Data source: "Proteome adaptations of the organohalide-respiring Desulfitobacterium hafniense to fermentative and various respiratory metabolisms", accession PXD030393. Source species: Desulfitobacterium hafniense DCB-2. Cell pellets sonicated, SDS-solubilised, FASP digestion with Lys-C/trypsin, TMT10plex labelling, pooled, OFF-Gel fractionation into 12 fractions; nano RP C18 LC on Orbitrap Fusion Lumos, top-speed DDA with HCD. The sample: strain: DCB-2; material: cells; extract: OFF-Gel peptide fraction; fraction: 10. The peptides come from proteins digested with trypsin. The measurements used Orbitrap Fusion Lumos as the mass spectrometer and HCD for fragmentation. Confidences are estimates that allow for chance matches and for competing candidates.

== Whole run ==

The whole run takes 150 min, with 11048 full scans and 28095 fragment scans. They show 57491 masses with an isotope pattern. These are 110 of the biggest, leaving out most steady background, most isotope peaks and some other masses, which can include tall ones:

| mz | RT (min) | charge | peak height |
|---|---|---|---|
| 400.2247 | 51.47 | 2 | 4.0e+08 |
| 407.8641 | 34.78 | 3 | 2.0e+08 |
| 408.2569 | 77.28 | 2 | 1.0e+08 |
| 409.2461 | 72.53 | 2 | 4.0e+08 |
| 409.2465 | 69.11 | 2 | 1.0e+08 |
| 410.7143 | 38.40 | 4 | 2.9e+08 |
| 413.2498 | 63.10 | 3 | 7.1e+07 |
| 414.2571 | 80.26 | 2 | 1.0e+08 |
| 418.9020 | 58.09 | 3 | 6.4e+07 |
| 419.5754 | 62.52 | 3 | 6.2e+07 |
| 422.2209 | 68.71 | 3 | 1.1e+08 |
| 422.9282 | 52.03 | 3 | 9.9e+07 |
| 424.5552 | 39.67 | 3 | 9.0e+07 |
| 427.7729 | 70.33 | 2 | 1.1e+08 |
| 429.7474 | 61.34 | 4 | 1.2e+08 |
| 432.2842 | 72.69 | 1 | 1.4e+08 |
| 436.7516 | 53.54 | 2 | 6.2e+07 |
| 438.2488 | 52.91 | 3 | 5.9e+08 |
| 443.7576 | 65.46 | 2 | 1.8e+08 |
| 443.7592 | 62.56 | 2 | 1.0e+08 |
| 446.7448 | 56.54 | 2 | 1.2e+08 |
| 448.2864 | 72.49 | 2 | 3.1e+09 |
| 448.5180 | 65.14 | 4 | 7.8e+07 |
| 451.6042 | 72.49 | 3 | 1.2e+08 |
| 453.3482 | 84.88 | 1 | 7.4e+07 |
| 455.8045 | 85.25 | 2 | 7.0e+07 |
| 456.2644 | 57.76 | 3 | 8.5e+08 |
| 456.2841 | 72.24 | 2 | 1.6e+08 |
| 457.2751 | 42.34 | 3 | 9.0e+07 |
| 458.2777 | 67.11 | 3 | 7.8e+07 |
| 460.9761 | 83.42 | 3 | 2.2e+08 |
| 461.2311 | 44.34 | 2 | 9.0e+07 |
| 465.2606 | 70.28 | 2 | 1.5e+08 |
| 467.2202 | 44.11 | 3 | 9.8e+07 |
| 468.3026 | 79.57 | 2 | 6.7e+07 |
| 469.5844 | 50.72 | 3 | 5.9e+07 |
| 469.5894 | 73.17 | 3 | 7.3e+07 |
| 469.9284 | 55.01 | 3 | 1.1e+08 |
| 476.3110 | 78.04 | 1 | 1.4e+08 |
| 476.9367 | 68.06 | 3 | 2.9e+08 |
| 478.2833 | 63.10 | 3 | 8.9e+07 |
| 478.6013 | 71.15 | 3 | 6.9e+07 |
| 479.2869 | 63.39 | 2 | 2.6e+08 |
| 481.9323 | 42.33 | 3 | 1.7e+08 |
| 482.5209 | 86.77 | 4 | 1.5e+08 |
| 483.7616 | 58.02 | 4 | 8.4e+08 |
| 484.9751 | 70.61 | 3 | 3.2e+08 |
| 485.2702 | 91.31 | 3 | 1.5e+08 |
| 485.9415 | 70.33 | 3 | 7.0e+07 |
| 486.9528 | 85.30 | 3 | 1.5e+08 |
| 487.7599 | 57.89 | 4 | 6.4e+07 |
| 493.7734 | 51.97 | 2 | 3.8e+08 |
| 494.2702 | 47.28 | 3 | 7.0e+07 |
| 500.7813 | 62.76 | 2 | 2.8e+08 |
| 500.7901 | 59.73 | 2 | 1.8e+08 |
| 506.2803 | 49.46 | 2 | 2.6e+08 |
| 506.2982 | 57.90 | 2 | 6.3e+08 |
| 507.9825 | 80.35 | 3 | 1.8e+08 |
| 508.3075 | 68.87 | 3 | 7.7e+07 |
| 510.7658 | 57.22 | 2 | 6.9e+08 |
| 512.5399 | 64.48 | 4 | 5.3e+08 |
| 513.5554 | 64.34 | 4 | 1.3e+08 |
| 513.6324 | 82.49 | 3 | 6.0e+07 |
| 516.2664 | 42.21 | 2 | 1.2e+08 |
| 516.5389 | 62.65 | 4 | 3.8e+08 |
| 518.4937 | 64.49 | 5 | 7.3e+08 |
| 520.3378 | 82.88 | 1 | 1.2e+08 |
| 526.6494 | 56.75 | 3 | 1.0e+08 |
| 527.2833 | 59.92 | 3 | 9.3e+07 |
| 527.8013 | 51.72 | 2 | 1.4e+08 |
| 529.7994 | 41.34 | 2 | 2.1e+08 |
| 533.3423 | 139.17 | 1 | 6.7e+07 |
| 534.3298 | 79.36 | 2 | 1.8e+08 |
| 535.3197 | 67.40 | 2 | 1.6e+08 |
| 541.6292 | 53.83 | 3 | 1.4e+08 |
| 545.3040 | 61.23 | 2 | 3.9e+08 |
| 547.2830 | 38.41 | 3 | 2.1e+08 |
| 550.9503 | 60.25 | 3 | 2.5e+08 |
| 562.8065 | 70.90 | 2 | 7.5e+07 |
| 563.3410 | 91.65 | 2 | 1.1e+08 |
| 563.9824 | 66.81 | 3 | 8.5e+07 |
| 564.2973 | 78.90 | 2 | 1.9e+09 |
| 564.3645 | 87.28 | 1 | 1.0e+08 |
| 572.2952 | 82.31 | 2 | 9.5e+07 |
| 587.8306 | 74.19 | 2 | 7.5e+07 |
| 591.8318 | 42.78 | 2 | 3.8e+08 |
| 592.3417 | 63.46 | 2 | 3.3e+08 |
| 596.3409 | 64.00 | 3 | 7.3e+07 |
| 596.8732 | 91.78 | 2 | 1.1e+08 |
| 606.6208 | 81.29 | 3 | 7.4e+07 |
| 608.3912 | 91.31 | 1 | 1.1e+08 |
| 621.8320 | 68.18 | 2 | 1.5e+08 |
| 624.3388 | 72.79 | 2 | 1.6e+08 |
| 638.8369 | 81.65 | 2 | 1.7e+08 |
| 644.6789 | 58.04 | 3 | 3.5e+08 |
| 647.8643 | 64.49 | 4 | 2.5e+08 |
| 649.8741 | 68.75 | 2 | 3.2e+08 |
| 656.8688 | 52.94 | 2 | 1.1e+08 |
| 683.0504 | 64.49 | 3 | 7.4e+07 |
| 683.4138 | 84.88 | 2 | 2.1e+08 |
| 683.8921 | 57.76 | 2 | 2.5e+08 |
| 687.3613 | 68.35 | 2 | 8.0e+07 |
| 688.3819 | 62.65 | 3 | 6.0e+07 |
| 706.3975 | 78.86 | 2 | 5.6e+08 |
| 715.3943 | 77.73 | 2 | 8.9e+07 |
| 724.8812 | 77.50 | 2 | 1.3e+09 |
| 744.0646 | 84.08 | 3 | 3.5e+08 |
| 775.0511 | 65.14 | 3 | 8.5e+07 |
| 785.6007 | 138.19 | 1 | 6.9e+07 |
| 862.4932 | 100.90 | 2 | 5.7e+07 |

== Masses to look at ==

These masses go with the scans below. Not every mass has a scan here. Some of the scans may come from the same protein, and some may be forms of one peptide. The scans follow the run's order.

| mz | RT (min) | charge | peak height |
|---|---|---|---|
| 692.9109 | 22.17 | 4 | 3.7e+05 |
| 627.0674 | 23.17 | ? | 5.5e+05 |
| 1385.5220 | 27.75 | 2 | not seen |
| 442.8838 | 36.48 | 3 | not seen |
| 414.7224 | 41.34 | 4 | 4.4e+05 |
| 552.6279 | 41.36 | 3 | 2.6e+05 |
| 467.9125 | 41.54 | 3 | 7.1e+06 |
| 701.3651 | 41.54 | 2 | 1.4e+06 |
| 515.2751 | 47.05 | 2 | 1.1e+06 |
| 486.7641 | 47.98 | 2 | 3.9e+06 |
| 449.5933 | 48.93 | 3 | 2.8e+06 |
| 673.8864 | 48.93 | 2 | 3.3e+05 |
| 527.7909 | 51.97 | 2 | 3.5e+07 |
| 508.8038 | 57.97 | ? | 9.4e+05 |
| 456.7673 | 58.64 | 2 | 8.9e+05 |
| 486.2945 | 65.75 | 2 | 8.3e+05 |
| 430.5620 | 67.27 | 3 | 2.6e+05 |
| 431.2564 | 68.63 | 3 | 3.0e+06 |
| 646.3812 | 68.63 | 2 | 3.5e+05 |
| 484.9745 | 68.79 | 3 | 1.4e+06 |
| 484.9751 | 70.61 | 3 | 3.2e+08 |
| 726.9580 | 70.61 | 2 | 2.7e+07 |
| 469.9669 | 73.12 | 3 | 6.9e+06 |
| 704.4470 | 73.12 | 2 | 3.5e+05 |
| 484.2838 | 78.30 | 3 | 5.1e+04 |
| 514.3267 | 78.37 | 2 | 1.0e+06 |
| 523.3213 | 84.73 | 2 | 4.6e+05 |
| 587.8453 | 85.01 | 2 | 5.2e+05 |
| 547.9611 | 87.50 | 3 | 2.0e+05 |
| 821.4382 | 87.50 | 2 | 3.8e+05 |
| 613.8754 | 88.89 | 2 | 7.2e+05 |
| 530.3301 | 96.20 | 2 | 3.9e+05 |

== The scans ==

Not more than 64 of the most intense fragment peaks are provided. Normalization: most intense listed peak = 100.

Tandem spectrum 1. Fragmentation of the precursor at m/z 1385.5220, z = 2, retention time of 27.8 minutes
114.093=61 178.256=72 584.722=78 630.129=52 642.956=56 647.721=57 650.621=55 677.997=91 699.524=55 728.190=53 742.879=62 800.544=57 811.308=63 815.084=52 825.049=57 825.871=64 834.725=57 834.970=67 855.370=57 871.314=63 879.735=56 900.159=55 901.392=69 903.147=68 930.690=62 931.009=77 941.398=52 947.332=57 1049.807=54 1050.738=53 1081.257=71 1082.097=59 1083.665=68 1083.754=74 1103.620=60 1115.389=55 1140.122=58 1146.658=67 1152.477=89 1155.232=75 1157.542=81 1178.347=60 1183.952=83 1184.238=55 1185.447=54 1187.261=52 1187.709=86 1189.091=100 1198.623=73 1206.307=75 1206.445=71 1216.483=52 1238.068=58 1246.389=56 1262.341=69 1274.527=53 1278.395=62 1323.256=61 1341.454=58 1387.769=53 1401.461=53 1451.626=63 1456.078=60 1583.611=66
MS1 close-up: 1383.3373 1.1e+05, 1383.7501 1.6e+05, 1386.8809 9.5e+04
Candidates: unidentified

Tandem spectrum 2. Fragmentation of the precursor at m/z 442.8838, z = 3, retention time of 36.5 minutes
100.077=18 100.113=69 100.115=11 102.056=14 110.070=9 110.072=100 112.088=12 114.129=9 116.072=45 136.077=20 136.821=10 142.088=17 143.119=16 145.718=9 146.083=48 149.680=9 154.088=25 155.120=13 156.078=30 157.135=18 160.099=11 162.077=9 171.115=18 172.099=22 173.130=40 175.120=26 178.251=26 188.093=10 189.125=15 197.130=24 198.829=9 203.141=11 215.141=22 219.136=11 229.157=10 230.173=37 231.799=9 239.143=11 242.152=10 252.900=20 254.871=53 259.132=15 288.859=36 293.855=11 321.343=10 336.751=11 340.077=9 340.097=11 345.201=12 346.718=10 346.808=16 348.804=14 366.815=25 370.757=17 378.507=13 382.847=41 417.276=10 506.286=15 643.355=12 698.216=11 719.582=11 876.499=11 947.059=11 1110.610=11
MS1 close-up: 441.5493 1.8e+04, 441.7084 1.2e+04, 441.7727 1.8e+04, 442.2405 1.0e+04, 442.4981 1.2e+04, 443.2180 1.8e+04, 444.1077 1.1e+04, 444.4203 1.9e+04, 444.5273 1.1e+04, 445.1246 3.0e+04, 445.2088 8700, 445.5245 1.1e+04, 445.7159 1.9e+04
Candidates: no confident match

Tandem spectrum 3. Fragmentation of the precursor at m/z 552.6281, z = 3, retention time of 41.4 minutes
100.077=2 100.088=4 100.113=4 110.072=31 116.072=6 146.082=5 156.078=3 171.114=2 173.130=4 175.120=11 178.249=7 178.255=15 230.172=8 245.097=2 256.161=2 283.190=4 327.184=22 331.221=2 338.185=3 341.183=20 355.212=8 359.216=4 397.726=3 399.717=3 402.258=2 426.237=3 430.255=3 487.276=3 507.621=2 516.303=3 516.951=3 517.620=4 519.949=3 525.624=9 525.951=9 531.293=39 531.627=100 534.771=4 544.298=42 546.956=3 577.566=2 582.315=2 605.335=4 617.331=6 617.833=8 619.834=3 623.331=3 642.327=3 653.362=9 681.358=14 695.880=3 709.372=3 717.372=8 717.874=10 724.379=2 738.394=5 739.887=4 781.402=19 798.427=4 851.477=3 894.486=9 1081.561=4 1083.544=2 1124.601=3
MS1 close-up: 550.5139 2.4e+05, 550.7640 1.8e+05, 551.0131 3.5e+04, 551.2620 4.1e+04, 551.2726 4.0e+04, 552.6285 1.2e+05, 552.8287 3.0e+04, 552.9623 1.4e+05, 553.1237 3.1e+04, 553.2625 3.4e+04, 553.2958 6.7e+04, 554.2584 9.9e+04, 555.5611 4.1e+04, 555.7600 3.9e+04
Candidates:
1. (tmt)-EAGGHLGTERPM(ox)R [fairly high, 90%]
2. (tmt)-EAGGHLGTERP(ox)MR [very low, 10%]
Too few site-determining ions to place the modification firmly.
Source protein: Probable nitronate monooxygenase (Dhaf_3815, B8FRS1)
Assignments, assuming the first:
- imm H, 110.072
- y1, 175.120
- whole tag, 230.172
- a1, 331.221
- b5++, 341.183
- y3-CH4SO, 355.212
- b1, 359.216
- b6++, 397.726
- a2, 402.258
- b7++, 426.237
- b2, 430.255
- b3, 487.276
- a4, 516.303
- parent-CH4SO+++, 531.293
- b4, 544.298
- parent-NH3+++, 546.956
- a5, 653.362
- b5, 681.358
- y7-CH4SO, 798.427
- b9, 1081.561

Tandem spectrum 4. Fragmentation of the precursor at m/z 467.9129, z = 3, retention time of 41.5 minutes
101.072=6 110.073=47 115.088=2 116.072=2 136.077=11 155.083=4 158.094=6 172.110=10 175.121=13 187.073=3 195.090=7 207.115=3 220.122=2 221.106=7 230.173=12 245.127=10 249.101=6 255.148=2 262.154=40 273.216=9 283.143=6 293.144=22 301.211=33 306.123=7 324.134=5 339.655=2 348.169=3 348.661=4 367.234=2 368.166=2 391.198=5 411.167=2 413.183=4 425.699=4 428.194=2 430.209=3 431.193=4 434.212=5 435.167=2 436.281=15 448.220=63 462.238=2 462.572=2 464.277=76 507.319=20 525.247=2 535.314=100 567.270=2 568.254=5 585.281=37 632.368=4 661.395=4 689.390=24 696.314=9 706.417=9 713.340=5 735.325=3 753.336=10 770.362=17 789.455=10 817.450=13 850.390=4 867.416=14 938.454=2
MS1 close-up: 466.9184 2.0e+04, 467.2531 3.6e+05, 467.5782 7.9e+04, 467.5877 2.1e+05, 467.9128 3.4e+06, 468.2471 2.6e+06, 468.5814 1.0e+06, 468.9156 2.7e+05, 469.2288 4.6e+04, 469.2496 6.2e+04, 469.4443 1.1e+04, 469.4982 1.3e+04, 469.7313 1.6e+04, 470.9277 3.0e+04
Candidates:
1. (tmt)-AYAPGQHGQ(deam)SR [high, 99%]
Source protein: Small ribosomal subunit protein uS4 (rpsD, B8G1Z3)
Assignments:
- imm Q, 101.072
- imm H, 110.073
- imm Y, 136.077
- internal-PG, 155.083
- y1-NH3, 158.094
- y1, 175.121
- internal-GQ(deam), 187.073
- internal-HG, 195.090
- whole tag, 230.173
- y2-NH3, 245.127
- y2, 262.154
- a1, 273.216
- internal-PGQ, 283.143
- y5++, 293.144
- b1, 301.211
- internal-HGQ(deam), 324.134
- y6-H2O++, 348.169
- y6-NH3++, 348.661
- y3, 391.198
- internal-HGQ(deam)S, 411.167
- y8-NH3++, 425.699
- y4-H2O, 430.209
- y4-NH3, 431.193
- y8++, 434.212
- a2, 436.281
- y4, 448.220
- parent-NH3+++, 462.238
- parent-NH3+++ M+1, 462.572
- b2, 464.277
- a3, 507.319
- b3, 535.314
- y5-H2O, 567.270
- y5-NH3, 568.254
- y5, 585.281
- b4, 632.368
- a5, 661.395
- b5, 689.390
- y6-NH3, 696.314
- y6, 713.340
- y7-NH3, 753.336
- y7, 770.362
- a6, 789.455
- b6, 817.450
- y8-NH3, 850.390
- y8, 867.416
- y9, 938.454

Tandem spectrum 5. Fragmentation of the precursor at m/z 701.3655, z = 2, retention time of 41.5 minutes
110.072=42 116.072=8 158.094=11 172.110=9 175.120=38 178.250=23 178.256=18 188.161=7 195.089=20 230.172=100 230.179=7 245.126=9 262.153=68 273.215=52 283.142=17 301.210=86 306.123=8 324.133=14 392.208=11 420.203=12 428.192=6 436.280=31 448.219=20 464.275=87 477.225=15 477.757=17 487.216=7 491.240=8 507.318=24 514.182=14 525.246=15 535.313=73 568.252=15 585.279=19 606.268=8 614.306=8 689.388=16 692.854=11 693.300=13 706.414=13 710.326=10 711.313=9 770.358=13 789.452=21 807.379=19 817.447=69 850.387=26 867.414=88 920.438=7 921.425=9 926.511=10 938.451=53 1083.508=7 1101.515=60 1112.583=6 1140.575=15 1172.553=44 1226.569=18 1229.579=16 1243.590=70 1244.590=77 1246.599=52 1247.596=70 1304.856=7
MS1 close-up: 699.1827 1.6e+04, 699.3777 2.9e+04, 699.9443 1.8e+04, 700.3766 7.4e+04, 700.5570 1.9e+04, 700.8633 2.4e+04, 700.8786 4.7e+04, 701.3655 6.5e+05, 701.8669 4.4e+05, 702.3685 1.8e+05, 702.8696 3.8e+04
Same neutral mass as scan 4, in a different charge state and at about the same time. Recurring here: scan 4's b6, y1, y2, y4, y5, y7, y8 and y9.
Candidates:
1. (tmt)-AYAPGQHGQ(deam)SR [high, 98%]
Source protein: Small ribosomal subunit protein uS4 (rpsD, B8G1Z3)
Assignments:
- imm H, 110.072
- y1-NH3, 158.094
- y1, 175.120
- internal-HG, 195.089
- whole tag, 230.172
- y2-NH3, 245.126
- y2, 262.153
- a1, 273.215
- internal-PGQ, 283.142
- b1, 301.210
- internal-HGQ(deam), 324.133
- internal-PGQH, 420.203
- a2, 436.280
- y4, 448.219
- b2, 464.275
- internal-PGQHG, 477.225
- b7++, 477.757
- a3, 507.318
- b3, 535.313
- y5-NH3, 568.252
- y5, 585.279
- internal-PGQHGQ(deam), 606.268
- b10++, 614.306
- b5, 689.388
- parent-NH3++, 692.854
- y7, 770.358
- a6, 789.452
- b6, 817.447
- y8-NH3, 850.387
- y8, 867.414
- y9-H2O, 920.438
- y9-NH3, 921.425
- y9, 938.451
- y10-H2O, 1083.508
- y10, 1101.515
- a9, 1112.583
- b9, 1140.575

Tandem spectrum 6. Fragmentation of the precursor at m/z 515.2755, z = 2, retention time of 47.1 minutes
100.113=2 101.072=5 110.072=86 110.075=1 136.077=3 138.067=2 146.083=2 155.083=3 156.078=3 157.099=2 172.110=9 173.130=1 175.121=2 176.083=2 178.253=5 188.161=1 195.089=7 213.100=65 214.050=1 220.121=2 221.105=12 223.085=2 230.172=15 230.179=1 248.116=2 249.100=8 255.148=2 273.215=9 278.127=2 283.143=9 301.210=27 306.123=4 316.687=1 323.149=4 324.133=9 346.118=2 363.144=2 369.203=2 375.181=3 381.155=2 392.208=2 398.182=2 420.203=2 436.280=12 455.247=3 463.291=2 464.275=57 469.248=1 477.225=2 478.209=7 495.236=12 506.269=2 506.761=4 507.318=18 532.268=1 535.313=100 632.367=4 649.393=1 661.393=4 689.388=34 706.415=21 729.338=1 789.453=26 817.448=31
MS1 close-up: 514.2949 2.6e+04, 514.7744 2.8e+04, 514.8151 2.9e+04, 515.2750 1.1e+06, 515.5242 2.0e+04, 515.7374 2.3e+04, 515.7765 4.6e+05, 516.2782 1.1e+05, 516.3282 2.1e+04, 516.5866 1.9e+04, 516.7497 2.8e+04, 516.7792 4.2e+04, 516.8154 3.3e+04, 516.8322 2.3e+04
Relative to scan 5, this peptide measures about 372.18 Da lighter. Recurring here: scan 5's b1, b2, b3, b5 and b6. Moved by the same mass: that scan's y5 to 213.100 (y2 here), y7 to 398.182 (y4 here), y8 to 495.236 (y5 here), y10 to 729.338 (y7 here).
Candidates:
1. (tmt)-AYAPGQHG [high, 99%]
Source protein: Small ribosomal subunit protein uS4 (rpsD, B8G1Z3)
Assignments:
- imm Q, 101.072
- imm H, 110.072
- imm Y, 136.077
- internal-PG, 155.083
- y2-H2O, 195.089
- y2, 213.100
- whole tag, 230.172
- a1, 273.215
- internal-PGQ, 283.143
- b1, 301.210
- y3-H2O, 323.149
- y3-NH3, 324.133
- y4-NH3, 381.155
- y4, 398.182
- internal-PGQH, 420.203
- a2, 436.280
- b2, 464.275
- b7-NH3++, 469.248
- y5-NH3, 478.209
- y5, 495.236
- parent-H2O++, 506.269
- parent-NH3++, 506.761
- a3, 507.318
- b3, 535.313
- b4, 632.367
- a5, 661.393
- b5, 689.388
- y7, 729.338
- a6, 789.453
- b6, 817.448

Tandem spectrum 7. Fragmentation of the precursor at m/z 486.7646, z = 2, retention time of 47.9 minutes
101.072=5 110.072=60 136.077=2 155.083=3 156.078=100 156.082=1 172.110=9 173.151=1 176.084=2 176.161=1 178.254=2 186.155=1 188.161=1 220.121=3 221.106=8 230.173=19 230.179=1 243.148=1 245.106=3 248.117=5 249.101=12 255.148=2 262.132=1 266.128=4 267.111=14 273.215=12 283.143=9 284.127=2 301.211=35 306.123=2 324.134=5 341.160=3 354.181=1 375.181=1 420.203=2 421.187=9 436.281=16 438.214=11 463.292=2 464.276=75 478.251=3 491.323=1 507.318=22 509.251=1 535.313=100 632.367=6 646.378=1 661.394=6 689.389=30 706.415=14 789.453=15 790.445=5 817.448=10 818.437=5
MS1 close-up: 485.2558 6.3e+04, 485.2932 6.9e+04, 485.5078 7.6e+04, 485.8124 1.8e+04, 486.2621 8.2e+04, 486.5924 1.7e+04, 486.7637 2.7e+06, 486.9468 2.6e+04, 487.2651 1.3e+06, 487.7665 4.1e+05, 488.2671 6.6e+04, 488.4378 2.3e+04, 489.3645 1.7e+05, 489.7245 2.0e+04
Relative to scan 6, the neutral mass is about 57.02 Da lighter. Recurring here: that scan's b1, b2, b3, b4, b5 and b6. Shifted by that mass: scan 6's y2 to 156.078 (y1 here), y4 to 341.160 (y3 here), y5 to 438.214 (y4 here).
Candidates:
1. (tmt)-AYAPGQH [high, 99%]
Source protein: Small ribosomal subunit protein uS4 (rpsD, B8G1Z3)
Assignments:
- imm Q, 101.072
- imm H, 110.072
- imm Y, 136.077
- internal-PG, 155.083
- y1, 156.078
- whole tag, 230.173
- y2-H2O, 266.128
- y2-NH3, 267.111
- a1, 273.215
- internal-PGQ, 283.143
- b1, 301.211
- y3-NH3, 324.134
- y3, 341.160
- internal-APGQ, 354.181
- y4-H2O, 420.203
- y4-NH3, 421.187
- a2, 436.281
- y4, 438.214
- b2, 464.276
- parent-NH3++, 478.251
- a3, 507.318
- y5, 509.251
- b3, 535.313
- b4, 632.367
- a5, 661.394
- b5, 689.389
- a6, 789.453
- b6, 817.448

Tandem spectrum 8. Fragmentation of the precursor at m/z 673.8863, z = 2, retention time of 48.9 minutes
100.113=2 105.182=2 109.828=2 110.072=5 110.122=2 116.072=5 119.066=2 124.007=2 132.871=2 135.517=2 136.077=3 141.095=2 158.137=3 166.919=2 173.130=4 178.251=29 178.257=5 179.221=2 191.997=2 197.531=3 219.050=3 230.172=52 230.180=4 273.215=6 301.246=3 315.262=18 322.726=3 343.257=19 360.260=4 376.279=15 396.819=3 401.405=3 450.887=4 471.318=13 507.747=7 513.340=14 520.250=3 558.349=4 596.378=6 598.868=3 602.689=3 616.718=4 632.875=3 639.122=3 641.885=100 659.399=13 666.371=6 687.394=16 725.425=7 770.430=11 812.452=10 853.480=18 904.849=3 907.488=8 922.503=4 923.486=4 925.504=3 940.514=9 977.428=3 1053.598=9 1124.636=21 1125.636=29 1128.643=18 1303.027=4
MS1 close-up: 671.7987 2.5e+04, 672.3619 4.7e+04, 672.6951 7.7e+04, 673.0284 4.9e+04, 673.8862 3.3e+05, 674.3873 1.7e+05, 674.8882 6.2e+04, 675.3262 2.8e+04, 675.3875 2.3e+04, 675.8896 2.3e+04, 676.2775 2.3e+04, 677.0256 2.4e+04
Candidates:
1. (tmt)-IQSEM(ox)HK(tmt) [high, 99%]
Source protein: Quaternary amine transport ATP-binding protein (Dhaf_2804, B8FXA9)
Assignments:
- imm H, 110.072
- whole tag, 230.172
- a1, 315.262
- b1, 343.257
- y1, 376.279
- b2, 471.318
- y2, 513.340
- b3, 558.349
- y3-CH4SO, 596.378
- parent-CH4SO++, 641.885
- a4, 659.399
- b4, 687.394
- y4-CH4SO, 725.425
- b5-CH4SO, 770.430
- y5-CH4SO, 812.452
- b6-CH4SO, 907.488
- y6-CH4SO, 940.514

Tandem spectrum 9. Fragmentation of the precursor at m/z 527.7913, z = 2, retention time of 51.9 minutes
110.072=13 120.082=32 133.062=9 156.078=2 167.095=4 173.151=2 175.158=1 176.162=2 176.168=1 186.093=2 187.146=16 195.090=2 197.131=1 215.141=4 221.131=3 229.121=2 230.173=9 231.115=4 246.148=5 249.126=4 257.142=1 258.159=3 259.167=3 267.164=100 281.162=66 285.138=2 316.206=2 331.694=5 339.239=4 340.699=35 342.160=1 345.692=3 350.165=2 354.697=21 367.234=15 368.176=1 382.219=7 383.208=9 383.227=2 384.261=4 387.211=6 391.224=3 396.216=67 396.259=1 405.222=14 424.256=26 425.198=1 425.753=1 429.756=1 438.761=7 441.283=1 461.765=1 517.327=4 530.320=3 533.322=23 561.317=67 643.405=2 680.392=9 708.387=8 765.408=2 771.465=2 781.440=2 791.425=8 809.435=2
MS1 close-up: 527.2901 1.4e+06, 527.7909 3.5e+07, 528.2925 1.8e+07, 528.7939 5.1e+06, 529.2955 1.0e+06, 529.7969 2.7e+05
Candidates:
1. (tmt)-HGHFTIN [high, 98%]
Source protein: Small ribosomal subunit protein uS4 (rpsD, B8G1Z3)
Assignments:
- imm H, 110.072
- imm F, 120.082
- y1, 133.062
- internal-GH-CO, 167.095
- internal-TI-CO, 187.146
- internal-GH, 195.090
- internal-TI-H2O, 197.131
- internal-TI, 215.141
- internal-FT-CO, 221.131
- y2-NH3, 229.121
- whole tag, 230.173
- internal-FT-H2O, 231.115
- y2, 246.148
- internal-FT, 249.126
- internal-HF-CO, 257.142
- internal-HF, 285.138
- a1, 339.239
- internal-GHF, 342.160
- b4-H2O++, 345.692
- b4++, 354.697
- b1, 367.234
- b5-H2O++, 396.216
- a2, 396.259
- b5++, 405.222
- b2, 424.256
- b6++, 461.765
- a3, 533.322
- b3, 561.317
- a4, 680.392
- b4, 708.387
- a5, 781.440
- b5-H2O, 791.425
- b5, 809.435

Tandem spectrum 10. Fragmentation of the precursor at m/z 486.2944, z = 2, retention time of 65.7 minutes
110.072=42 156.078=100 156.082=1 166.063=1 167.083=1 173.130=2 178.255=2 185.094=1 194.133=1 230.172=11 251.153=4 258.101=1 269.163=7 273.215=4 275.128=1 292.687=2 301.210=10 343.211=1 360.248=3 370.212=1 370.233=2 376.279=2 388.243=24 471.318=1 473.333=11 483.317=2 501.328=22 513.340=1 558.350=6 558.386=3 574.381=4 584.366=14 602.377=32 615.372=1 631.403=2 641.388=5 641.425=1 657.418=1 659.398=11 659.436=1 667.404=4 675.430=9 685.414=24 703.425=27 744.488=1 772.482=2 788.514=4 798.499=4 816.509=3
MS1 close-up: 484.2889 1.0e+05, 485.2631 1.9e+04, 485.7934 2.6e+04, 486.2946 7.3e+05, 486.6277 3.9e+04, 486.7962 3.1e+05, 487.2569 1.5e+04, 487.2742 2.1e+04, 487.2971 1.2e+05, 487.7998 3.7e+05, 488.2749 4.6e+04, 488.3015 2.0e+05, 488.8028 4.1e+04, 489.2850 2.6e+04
Candidates:
1. (tmt)-ASITTLH [high, 99%]
Source protein: ATP-dependent helicase/nuclease subunit A (addA, B8FXD7)
Assignments:
- imm H, 110.072
- y1, 156.078
- whole tag, 230.172
- y2-H2O, 251.153
- y2, 269.163
- a1, 273.215
- b1, 301.210
- a2, 360.248
- y3, 370.212
- b2-H2O, 370.233
- b2, 388.243
- a3, 473.333
- b3-H2O, 483.317
- b3, 501.328
- a4, 574.381
- b4-H2O, 584.366
- b4, 602.377
- a5, 675.430
- b5-H2O, 685.414
- b5, 703.425
- a6, 788.514
- b6-H2O, 798.499
- b6, 816.509

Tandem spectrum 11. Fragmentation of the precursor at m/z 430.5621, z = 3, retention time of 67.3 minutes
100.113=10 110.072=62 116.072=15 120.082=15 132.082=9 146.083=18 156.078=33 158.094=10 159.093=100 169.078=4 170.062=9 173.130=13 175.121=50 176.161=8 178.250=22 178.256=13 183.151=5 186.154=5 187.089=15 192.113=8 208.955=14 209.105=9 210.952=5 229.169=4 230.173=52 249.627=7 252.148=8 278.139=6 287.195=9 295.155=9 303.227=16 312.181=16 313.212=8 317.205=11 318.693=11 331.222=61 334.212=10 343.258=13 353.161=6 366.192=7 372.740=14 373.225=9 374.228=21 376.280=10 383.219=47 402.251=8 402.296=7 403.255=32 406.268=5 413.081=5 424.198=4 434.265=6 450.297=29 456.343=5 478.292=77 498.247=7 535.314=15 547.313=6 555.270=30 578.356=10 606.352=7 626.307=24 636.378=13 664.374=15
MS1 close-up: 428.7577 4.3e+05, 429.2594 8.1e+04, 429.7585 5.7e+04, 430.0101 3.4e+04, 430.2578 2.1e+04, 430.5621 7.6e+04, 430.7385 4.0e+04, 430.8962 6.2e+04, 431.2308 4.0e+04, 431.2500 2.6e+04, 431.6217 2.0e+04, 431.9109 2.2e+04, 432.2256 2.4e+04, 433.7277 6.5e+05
Candidates:
1. (tmt)-TFWAGDAHR [high, 99%]
Source protein: ATP-dependent helicase/nuclease subunit A (addA, B8FXD7)
Assignments:
- imm H, 110.072
- imm F, 120.082
- y1-NH3, 158.094
- imm W, 159.093
- y1, 175.121
- y3++, 192.113
- internal-AH, 209.105
- whole tag, 230.173
- y4++, 249.627
- y5++, 278.139
- y2-NH3, 295.155
- a1, 303.227
- y2, 312.181
- b1, 331.222
- y3-NH3, 366.192
- y3, 383.219
- a2, 450.297
- b2, 478.292
- y4, 498.247
- y5, 555.270
- y6, 626.307
- a3, 636.378
- b3, 664.374

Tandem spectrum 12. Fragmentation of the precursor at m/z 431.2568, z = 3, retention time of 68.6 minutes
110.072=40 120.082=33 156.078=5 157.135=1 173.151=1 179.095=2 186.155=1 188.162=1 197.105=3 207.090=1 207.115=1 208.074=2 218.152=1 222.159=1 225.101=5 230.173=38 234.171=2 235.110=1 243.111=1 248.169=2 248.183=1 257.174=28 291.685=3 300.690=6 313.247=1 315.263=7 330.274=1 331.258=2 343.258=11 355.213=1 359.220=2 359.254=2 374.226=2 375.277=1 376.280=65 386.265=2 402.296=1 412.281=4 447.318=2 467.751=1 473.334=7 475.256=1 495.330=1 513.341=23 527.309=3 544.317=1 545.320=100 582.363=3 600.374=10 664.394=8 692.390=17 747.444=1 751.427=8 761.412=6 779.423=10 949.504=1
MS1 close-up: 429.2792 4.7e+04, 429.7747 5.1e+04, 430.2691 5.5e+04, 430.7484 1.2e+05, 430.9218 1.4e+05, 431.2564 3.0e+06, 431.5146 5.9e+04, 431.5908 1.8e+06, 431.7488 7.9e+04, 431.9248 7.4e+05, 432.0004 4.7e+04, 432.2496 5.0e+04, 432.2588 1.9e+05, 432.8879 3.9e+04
Candidates:
1. (tmt)-ISDFSHK(tmt) [high, 98%]
Source protein: Helix-turn-helix domain-containing protein (Dhaf_0353, B8G1P7)
Assignments:
- imm H, 110.072
- imm F, 120.082
- internal-SH-CO, 197.105
- internal-SH-H2O, 207.090
- internal-FS-CO, 207.115
- internal-SH, 225.101
- whole tag, 230.173
- internal-FS, 235.110
- y2++, 257.174
- y3-H2O++, 291.685
- y3++, 300.690
- a1, 315.263
- b1, 343.258
- y1-NH3, 359.254
- y4++, 374.226
- y1, 376.280
- a2, 402.296
- b2-H2O, 412.281
- y6++, 475.256
- y2-H2O, 495.330
- y2, 513.341
- b3-H2O, 527.309
- b3, 545.320
- y3-H2O, 582.363
- y3, 600.374
- a4, 664.394
- b4, 692.390
- y4, 747.444
- a5, 751.427
- b5-H2O, 761.412
- b5, 779.423
- y6, 949.504

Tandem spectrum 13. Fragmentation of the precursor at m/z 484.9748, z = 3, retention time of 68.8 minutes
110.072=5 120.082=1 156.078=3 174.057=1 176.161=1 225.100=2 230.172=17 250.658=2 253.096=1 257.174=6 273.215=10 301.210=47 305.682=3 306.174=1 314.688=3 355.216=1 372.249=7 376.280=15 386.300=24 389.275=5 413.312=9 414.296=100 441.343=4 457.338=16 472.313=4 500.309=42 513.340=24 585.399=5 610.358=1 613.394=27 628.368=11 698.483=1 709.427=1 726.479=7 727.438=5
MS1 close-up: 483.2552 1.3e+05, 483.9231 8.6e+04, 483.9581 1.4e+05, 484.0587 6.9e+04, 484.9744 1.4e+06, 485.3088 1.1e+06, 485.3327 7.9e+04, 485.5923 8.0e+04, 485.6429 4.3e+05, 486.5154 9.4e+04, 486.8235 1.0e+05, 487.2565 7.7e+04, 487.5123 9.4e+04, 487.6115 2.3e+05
Candidates:
1. (tmt)-AAQIIVDHK(tmt) [high, 99%]
Source protein: Dinitrogenase iron-molybdenum cofactor biosynthesis protein (Dhaf_1982, B8FRA7)
Assignments:
- imm H, 110.072
- internal-DH-CO, 225.100
- whole tag, 230.172
- internal-DH, 253.096
- y2++, 257.174
- a1, 273.215
- b1, 301.210
- y3-H2O++, 305.682
- y3-NH3++, 306.174
- y3++, 314.688
- y4-H2O++, 355.216
- b2, 372.249
- y1, 376.280
- a3, 472.313
- b3, 500.309
- y2, 513.340
- a4, 585.399
- y3-H2O, 610.358
- b4, 613.394
- y3, 628.368
- a5, 698.483
- y4-H2O, 709.427
- b5, 726.479
- y4, 727.438

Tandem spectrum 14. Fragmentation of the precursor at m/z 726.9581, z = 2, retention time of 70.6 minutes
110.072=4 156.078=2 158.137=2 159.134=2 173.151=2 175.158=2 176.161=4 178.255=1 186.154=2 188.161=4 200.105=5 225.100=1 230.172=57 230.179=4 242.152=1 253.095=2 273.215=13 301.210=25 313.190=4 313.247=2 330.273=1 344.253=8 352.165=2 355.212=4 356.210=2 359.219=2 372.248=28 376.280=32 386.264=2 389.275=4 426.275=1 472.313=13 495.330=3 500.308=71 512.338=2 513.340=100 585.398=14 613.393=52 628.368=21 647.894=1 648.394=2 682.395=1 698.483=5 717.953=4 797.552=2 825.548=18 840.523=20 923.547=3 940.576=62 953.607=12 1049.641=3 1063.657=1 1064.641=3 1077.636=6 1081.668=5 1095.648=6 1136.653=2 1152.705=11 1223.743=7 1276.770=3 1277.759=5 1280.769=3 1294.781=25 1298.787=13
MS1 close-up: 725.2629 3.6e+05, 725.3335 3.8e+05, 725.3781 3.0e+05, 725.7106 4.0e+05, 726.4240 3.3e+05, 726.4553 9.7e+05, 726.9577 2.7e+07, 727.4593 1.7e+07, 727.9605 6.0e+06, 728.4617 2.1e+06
The same neutral mass as scan 13, at another charge, but 2 min later. Shared peaks include scan 13's b1, b2, b3, b4, y1, y2 and y3.
Candidates:
1. (tmt)-AAQIIVDHK(tmt) [high, 99%]
Source protein: Dinitrogenase iron-molybdenum cofactor biosynthesis protein (Dhaf_1982, B8FRA7)
Assignments:
- imm H, 110.072
- internal-AQ, 200.105
- internal-DH-CO, 225.100
- whole tag, 230.172
- internal-QI, 242.152
- internal-DH, 253.095
- a1, 273.215
- b1, 301.210
- internal-AQI, 313.190
- a2, 344.253
- internal-VDH, 352.165
- b2, 372.248
- y1, 376.280
- internal-AQII, 426.275
- a3, 472.313
- y2-H2O, 495.330
- b3, 500.308
- y2, 513.340
- a4, 585.398
- b4, 613.393
- y3, 628.368
- parent-H2O++, 717.953
- a6, 797.552
- b6, 825.548
- y5, 840.523
- b7-NH3, 923.547
- b7, 940.576
- y6, 953.607
- a8, 1049.641
- y7-H2O, 1063.657
- y7-NH3, 1064.641
- b8, 1077.636
- y7, 1081.668
- y8, 1152.705

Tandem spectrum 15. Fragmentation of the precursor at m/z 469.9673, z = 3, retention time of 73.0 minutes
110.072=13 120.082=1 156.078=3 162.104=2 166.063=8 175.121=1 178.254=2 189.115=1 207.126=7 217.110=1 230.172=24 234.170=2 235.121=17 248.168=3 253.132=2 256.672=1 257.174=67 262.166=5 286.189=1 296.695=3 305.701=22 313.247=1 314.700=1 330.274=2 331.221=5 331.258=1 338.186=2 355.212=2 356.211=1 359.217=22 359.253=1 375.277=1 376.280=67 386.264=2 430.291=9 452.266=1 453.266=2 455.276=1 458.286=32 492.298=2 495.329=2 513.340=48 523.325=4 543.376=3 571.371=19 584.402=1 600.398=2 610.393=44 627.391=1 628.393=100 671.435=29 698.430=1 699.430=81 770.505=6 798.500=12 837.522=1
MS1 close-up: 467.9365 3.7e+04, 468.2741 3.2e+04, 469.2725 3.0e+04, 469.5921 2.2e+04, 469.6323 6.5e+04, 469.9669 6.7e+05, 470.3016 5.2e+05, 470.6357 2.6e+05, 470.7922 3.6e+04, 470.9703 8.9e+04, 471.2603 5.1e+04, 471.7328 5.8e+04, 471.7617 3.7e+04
Candidates:
1. (tmt)-EVLGAVPHK(tmt) [high, 99%]
Source protein: UPF0597 protein DSY1109 (DSY1109, Q24YJ4)
Assignments:
- imm H, 110.072
- internal-PH-CO, 207.126
- whole tag, 230.172
- internal-PH, 235.121
- y2++, 257.174
- y3++, 305.701
- a1, 331.221
- b1, 359.217
- y1-NH3, 359.253
- y1, 376.280
- a2, 430.291
- b2, 458.286
- y2-H2O, 495.329
- y2, 513.340
- a3, 543.376
- b3, 571.371
- a4, 600.398
- y3, 610.393
- b4, 628.393
- a5, 671.435
- b5, 699.430
- a6, 770.505
- b6, 798.500
- y6, 837.522

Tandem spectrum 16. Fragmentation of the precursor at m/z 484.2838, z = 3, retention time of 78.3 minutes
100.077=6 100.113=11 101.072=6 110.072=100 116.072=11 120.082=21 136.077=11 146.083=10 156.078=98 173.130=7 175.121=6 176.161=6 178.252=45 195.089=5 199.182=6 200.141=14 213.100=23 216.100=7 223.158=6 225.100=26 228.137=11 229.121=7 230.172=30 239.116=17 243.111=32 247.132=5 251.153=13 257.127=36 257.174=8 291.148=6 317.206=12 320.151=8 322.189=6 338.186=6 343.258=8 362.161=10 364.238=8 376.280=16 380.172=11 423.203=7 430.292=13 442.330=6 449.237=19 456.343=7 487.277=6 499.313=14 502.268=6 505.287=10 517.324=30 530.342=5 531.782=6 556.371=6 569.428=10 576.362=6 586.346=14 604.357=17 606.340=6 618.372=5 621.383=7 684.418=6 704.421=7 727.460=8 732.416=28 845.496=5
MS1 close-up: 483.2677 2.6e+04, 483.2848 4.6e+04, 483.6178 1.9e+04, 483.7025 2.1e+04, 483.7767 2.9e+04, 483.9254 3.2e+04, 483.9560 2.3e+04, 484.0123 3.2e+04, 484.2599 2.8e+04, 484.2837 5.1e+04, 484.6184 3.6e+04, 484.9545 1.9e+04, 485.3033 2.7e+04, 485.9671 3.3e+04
Candidates:
1. (tmt)-SLSSQLLLHSH [high, 99%]
Source protein: ATP-dependent helicase/nuclease subunit A (addA, B8FXD7)
Assignments:
- imm Q, 101.072
- imm H, 110.072
- y1, 156.078
- internal-SQ, 216.100
- internal-LH-CO, 223.158
- y2-H2O, 225.100
- whole tag, 230.172
- y2, 243.111
- y4++, 247.132
- internal-LH, 251.153
- b1, 317.206
- internal-LHS, 338.186
- y3-H2O, 362.161
- internal-LLH, 364.238
- y3, 380.172
- b2, 430.292
- b3-H2O, 499.313
- b3, 517.324
- a4, 576.362
- b4-H2O, 586.346
- b4, 604.357
- y5, 606.340
- a5, 704.421
- b5, 732.416
- b6, 845.496

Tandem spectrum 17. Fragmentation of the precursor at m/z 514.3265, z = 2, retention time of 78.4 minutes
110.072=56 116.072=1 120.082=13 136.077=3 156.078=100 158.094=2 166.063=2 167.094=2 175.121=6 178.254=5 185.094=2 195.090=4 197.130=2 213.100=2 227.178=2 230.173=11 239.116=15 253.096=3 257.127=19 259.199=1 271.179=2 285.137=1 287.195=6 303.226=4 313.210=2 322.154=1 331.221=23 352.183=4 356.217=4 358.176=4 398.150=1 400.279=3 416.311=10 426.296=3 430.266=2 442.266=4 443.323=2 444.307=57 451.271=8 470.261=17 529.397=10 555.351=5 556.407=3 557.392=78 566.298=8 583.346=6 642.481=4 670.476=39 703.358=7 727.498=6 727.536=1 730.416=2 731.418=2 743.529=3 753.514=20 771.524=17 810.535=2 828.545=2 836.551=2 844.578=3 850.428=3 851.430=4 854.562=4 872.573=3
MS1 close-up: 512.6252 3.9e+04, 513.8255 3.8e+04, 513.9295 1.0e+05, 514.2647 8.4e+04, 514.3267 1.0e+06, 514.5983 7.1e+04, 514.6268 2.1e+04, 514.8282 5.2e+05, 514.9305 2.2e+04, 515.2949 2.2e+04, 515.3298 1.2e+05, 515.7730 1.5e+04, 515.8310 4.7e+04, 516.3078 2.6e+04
Candidates:
1. (tmt)-TIILTTH [high, 99%]
Source protein: ABC transporter related (Dhaf_2001, B8FRC3)
Assignments:
- imm H, 110.072
- y1, 156.078
- internal-II, 227.178
- whole tag, 230.173
- y2-H2O, 239.116
- y2, 257.127
- a1, 303.226
- b1, 331.221
- y3, 358.176
- a2, 416.311
- b2-H2O, 426.296
- b2, 444.307
- a3, 529.397
- b3, 557.392
- a4, 642.481
- b4, 670.476
- a5, 743.529
- b5-H2O, 753.514
- b5, 771.524
- a6, 844.578
- b6-H2O, 854.562
- b6, 872.573

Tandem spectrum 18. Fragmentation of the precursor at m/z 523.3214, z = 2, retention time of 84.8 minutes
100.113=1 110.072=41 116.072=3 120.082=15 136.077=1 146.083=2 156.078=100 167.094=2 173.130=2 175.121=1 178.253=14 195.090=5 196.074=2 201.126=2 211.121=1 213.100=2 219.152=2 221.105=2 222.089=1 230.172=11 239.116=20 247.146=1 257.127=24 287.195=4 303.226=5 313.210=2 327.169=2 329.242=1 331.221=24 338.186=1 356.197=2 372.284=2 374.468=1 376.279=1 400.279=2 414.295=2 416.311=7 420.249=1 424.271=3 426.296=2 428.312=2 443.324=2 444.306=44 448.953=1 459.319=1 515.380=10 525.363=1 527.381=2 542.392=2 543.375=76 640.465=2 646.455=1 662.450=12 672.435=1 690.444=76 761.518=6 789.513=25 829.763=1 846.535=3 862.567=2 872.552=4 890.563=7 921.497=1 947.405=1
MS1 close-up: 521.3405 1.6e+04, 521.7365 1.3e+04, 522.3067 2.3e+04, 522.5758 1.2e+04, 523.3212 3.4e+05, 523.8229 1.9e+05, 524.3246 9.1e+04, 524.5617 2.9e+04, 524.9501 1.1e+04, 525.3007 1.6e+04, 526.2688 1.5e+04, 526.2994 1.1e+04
Candidates:
1. (tmt)-TIVFVTH [high, 99%]
Source protein: Quaternary amine transport ATP-binding protein (Dhaf_2804, B8FXA9)
Assignments:
- imm H, 110.072
- imm F, 120.082
- y1, 156.078
- internal-VT-CO, 173.130
- internal-VT, 201.126
- internal-VF-CO, 219.152
- whole tag, 230.172
- y2-H2O, 239.116
- internal-VF, 247.146
- y2, 257.127
- a1, 303.226
- b1, 331.221
- y3-H2O, 338.186
- y3, 356.197
- a2, 416.311
- b2-H2O, 426.296
- b2, 444.306
- a3, 515.380
- b3-H2O, 525.363
- b3, 543.375
- a4, 662.450
- b4-H2O, 672.435
- b4, 690.444
- a5, 761.518
- b5, 789.513
- a6, 862.567
- b6-H2O, 872.552
- b6, 890.563

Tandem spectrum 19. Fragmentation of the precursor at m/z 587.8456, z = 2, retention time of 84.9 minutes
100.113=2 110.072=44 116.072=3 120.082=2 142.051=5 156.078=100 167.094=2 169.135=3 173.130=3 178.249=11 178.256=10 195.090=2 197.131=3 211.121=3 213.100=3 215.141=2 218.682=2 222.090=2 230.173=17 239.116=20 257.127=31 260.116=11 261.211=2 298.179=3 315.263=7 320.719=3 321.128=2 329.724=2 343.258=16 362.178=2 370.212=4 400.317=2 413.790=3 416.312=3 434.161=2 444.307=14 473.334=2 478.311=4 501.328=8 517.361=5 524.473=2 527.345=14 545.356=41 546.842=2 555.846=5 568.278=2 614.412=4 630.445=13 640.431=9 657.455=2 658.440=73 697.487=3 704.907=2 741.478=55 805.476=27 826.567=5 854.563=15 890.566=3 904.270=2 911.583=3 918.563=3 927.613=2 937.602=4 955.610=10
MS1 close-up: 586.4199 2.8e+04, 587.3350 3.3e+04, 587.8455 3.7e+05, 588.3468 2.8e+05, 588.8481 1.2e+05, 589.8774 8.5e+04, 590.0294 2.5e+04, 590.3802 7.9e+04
Candidates:
1. (tmt)-LTTLM(ox)ITH [high, 99%]
Source protein: ABC transporter related (Dhaf_2830, B8FXD5)
Assignments:
- imm H, 110.072
- y1, 156.078
- internal-TL-H2O, 197.131
- internal-TL, 215.141
- whole tag, 230.173
- y2-H2O, 239.116
- y2, 257.127
- a1, 315.263
- b1, 343.258
- internal-TLM(ox), 362.178
- y3, 370.212
- a2, 416.312
- b2, 444.307
- a3, 517.361
- b3-H2O, 527.345
- b3, 545.356
- parent-CH4SO++, 555.846
- a4, 630.445
- b4-H2O, 640.431
- b4, 658.440
- b5-CH4SO, 741.478
- b5, 805.476
- b6-CH4SO, 854.563
- a6, 890.566
- b6, 918.563
- b7-CH4SO, 955.610

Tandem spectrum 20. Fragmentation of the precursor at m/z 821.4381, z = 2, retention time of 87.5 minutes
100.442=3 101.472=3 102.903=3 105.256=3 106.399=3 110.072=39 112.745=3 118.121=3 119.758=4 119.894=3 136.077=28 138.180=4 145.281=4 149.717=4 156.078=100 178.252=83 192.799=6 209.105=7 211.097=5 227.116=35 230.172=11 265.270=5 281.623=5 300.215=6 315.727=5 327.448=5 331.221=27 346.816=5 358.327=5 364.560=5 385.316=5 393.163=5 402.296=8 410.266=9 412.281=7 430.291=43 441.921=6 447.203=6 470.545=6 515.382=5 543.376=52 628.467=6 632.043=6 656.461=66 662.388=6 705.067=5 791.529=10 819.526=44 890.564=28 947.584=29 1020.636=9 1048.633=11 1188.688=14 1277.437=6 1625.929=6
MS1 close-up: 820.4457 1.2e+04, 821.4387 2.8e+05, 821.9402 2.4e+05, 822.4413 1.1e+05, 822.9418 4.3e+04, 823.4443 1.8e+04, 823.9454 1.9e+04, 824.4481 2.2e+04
Candidates:
1. (tmt)-TVILYAGTM(ox)GYAH [high, 99%]
Source protein: Glycosyl transferase group 1 (Dhaf_4499, B8FWK2)
Assignments:
- imm H, 110.072
- imm Y, 136.077
- y1, 156.078
- y2-H2O, 209.105
- y2, 227.116
- whole tag, 230.172
- b1, 331.221
- a2, 402.296
- b2-H2O, 412.281
- b2, 430.291
- y4, 447.203
- a3, 515.382
- b3, 543.376
- a4, 628.467
- b4, 656.461
- a5, 791.529
- b5, 819.526
- b6, 890.564
- b7, 947.584
- a8, 1020.636
- b8, 1048.633
- b10-CH4SO, 1188.688

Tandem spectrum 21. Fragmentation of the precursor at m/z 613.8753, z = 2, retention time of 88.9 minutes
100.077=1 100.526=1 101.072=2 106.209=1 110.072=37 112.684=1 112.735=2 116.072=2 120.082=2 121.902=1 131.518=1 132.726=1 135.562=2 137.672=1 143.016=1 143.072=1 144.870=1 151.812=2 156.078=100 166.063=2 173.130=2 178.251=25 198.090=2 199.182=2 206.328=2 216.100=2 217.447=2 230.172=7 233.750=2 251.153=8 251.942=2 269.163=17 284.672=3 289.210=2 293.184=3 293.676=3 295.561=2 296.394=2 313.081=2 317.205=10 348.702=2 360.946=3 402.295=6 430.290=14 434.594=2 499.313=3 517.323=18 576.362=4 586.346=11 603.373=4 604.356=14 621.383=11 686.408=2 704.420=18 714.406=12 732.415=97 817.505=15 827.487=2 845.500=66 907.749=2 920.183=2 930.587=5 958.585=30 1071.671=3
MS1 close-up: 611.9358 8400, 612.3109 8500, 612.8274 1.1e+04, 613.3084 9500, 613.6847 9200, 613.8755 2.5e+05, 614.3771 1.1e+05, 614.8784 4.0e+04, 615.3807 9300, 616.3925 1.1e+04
Against scan 16, this peptide measures about 224.09 Da lighter. Shared peaks include that scan's b1, b2, b3, b4, b5, b6 and y1.
Candidates:
1. (tmt)-SLSSQLLLH [high, 99%]
Source protein: ATP-dependent helicase/nuclease subunit A (addA, B8FXD7)
Assignments:
- imm Q, 101.072
- imm H, 110.072
- y1, 156.078
- internal-SQ-H2O, 198.090
- internal-SQ, 216.100
- whole tag, 230.172
- y2-H2O, 251.153
- y2, 269.163
- a1, 289.210
- b1, 317.205
- a2, 402.295
- b2, 430.290
- b3-H2O, 499.313
- b3, 517.323
- a4, 576.362
- b4-H2O, 586.346
- b4, 604.356
- a5, 704.420
- b5-H2O, 714.406
- b5, 732.415
- a6, 817.505
- b6-H2O, 827.487
- b6, 845.500
- a7, 930.587
- b7, 958.585
- b8, 1071.671

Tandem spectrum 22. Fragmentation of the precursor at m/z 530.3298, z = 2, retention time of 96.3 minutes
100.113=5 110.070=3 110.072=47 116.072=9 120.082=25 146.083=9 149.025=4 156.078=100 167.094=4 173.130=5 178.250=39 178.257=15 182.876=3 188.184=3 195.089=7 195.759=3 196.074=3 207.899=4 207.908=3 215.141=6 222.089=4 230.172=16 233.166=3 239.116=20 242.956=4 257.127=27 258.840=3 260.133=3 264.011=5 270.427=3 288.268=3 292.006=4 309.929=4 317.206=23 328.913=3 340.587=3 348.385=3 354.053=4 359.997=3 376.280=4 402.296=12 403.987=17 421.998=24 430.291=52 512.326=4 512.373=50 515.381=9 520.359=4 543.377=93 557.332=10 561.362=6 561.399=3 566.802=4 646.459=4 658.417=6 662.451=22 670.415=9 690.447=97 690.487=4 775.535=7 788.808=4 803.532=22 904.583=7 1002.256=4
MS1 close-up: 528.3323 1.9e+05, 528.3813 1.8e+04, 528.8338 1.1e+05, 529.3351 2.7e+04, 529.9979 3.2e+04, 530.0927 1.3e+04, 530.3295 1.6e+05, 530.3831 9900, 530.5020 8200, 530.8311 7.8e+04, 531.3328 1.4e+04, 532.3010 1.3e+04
Candidates:
1. (tmt)-SILFITH [high, 98%]
Source protein: ABC transporter related (Dhaf_2258, B8FSS8)
Assignments:
- imm H, 110.072
- imm F, 120.082
- y1, 156.078
- internal-IT, 215.141
- whole tag, 230.172
- y2-H2O, 239.116
- y2, 257.127
- b1, 317.206
- a2, 402.296
- b2, 430.291
- a3, 515.381
- b3, 543.377
- a4, 662.451
- b4, 690.447
- a5, 775.535
- b5, 803.532
- b6, 904.583

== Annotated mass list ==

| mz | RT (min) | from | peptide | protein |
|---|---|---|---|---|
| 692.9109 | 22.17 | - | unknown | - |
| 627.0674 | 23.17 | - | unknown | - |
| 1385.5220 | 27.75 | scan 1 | unknown | - |
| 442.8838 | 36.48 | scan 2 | unknown | - |
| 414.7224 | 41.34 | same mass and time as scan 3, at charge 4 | (tmt)-EAGGHLGTERPM(ox)R (site uncertain) | Probable nitronate monooxygenase (B8FRS1) |
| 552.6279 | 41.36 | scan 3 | (tmt)-EAGGHLGTERPM(ox)R (site uncertain) | Probable nitronate monooxygenase (B8FRS1) |
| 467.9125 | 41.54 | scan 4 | (tmt)-AYAPGQHGQ(deam)SR | rpsD |
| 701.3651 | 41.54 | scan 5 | (tmt)-AYAPGQHGQ(deam)SR | rpsD |
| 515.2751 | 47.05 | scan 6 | (tmt)-AYAPGQHG | rpsD |
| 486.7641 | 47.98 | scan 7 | (tmt)-AYAPGQH | rpsD |
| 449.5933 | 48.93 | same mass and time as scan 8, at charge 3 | (tmt)-IQSEM(ox)HK(tmt) | Quaternary amine transport ATP-binding protein (B8FXA9) |
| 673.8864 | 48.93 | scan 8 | (tmt)-IQSEM(ox)HK(tmt) | Quaternary amine transport ATP-binding protein (B8FXA9) |
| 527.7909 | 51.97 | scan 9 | (tmt)-HGHFTIN | rpsD |
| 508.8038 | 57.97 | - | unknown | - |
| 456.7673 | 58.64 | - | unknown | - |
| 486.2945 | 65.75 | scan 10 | (tmt)-ASITTLH | addA |
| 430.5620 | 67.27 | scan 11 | (tmt)-TFWAGDAHR | addA |
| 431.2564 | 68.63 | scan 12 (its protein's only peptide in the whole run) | (tmt)-ISDFSHK(tmt) | Helix-turn-helix domain-containing protein (B8G1P7) (rests on one peptide) |
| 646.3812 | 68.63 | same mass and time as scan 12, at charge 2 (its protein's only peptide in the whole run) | (tmt)-ISDFSHK(tmt) | Helix-turn-helix domain-containing protein (B8G1P7) (rests on one peptide) |
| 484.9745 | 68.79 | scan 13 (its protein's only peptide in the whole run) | (tmt)-AAQIIVDHK(tmt) | Dinitrogenase iron-molybdenum cofactor biosynthesis protein (B8FRA7) (rests on one peptide) |
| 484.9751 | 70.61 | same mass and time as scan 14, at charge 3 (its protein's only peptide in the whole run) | (tmt)-AAQIIVDHK(tmt) | Dinitrogenase iron-molybdenum cofactor biosynthesis protein (B8FRA7) (rests on one peptide) |
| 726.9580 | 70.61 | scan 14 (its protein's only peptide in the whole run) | (tmt)-AAQIIVDHK(tmt) | Dinitrogenase iron-molybdenum cofactor biosynthesis protein (B8FRA7) (rests on one peptide) |
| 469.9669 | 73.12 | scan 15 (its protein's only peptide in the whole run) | (tmt)-EVLGAVPHK(tmt) | DSY1109 (rests on one peptide) |
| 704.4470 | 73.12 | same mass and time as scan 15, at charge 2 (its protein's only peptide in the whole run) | (tmt)-EVLGAVPHK(tmt) | DSY1109 (rests on one peptide) |
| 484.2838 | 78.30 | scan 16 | (tmt)-SLSSQLLLHSH | addA |
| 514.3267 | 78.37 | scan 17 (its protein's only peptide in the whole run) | (tmt)-TIILTTH | ABC transporter related (B8FRC3) (rests on one peptide) |
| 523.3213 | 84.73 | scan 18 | (tmt)-TIVFVTH | Quaternary amine transport ATP-binding protein (B8FXA9) |
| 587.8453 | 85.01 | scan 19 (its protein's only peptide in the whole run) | (tmt)-LTTLM(ox)ITH | ABC transporter related (B8FXD5) (rests on one peptide) |
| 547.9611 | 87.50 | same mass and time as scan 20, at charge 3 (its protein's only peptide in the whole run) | (tmt)-TVILYAGTM(ox)GYAH | Glycosyl transferase group 1 (B8FWK2) (rests on one peptide) |
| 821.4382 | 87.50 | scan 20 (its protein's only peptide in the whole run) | (tmt)-TVILYAGTM(ox)GYAH | Glycosyl transferase group 1 (B8FWK2) (rests on one peptide) |
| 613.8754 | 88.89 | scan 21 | (tmt)-SLSSQLLLH | addA |
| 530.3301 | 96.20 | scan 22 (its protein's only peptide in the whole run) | (tmt)-SILFITH | ABC transporter related (B8FSS8) (rests on one peptide) |

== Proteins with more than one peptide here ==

- Scans 4, 5, 6, 7 and 9: 4 peptides of Small ribosomal subunit protein uS4 (rpsD, B8G1Z3). These scans cover residues 37-47 and 123-129 of its 208 residues.
- Scans 8 and 18: 2 peptides of Quaternary amine transport ATP-binding protein (Dhaf_2804, B8FXA9). These scans cover residues 182-195 of its 379 residues.
- Scans 10, 11, 16 and 21: 4 peptides of ATP-dependent helicase/nuclease subunit A (addA, B8FXD7). These scans cover residues 101-107, 728-736 and 905-915 of its 1392 residues.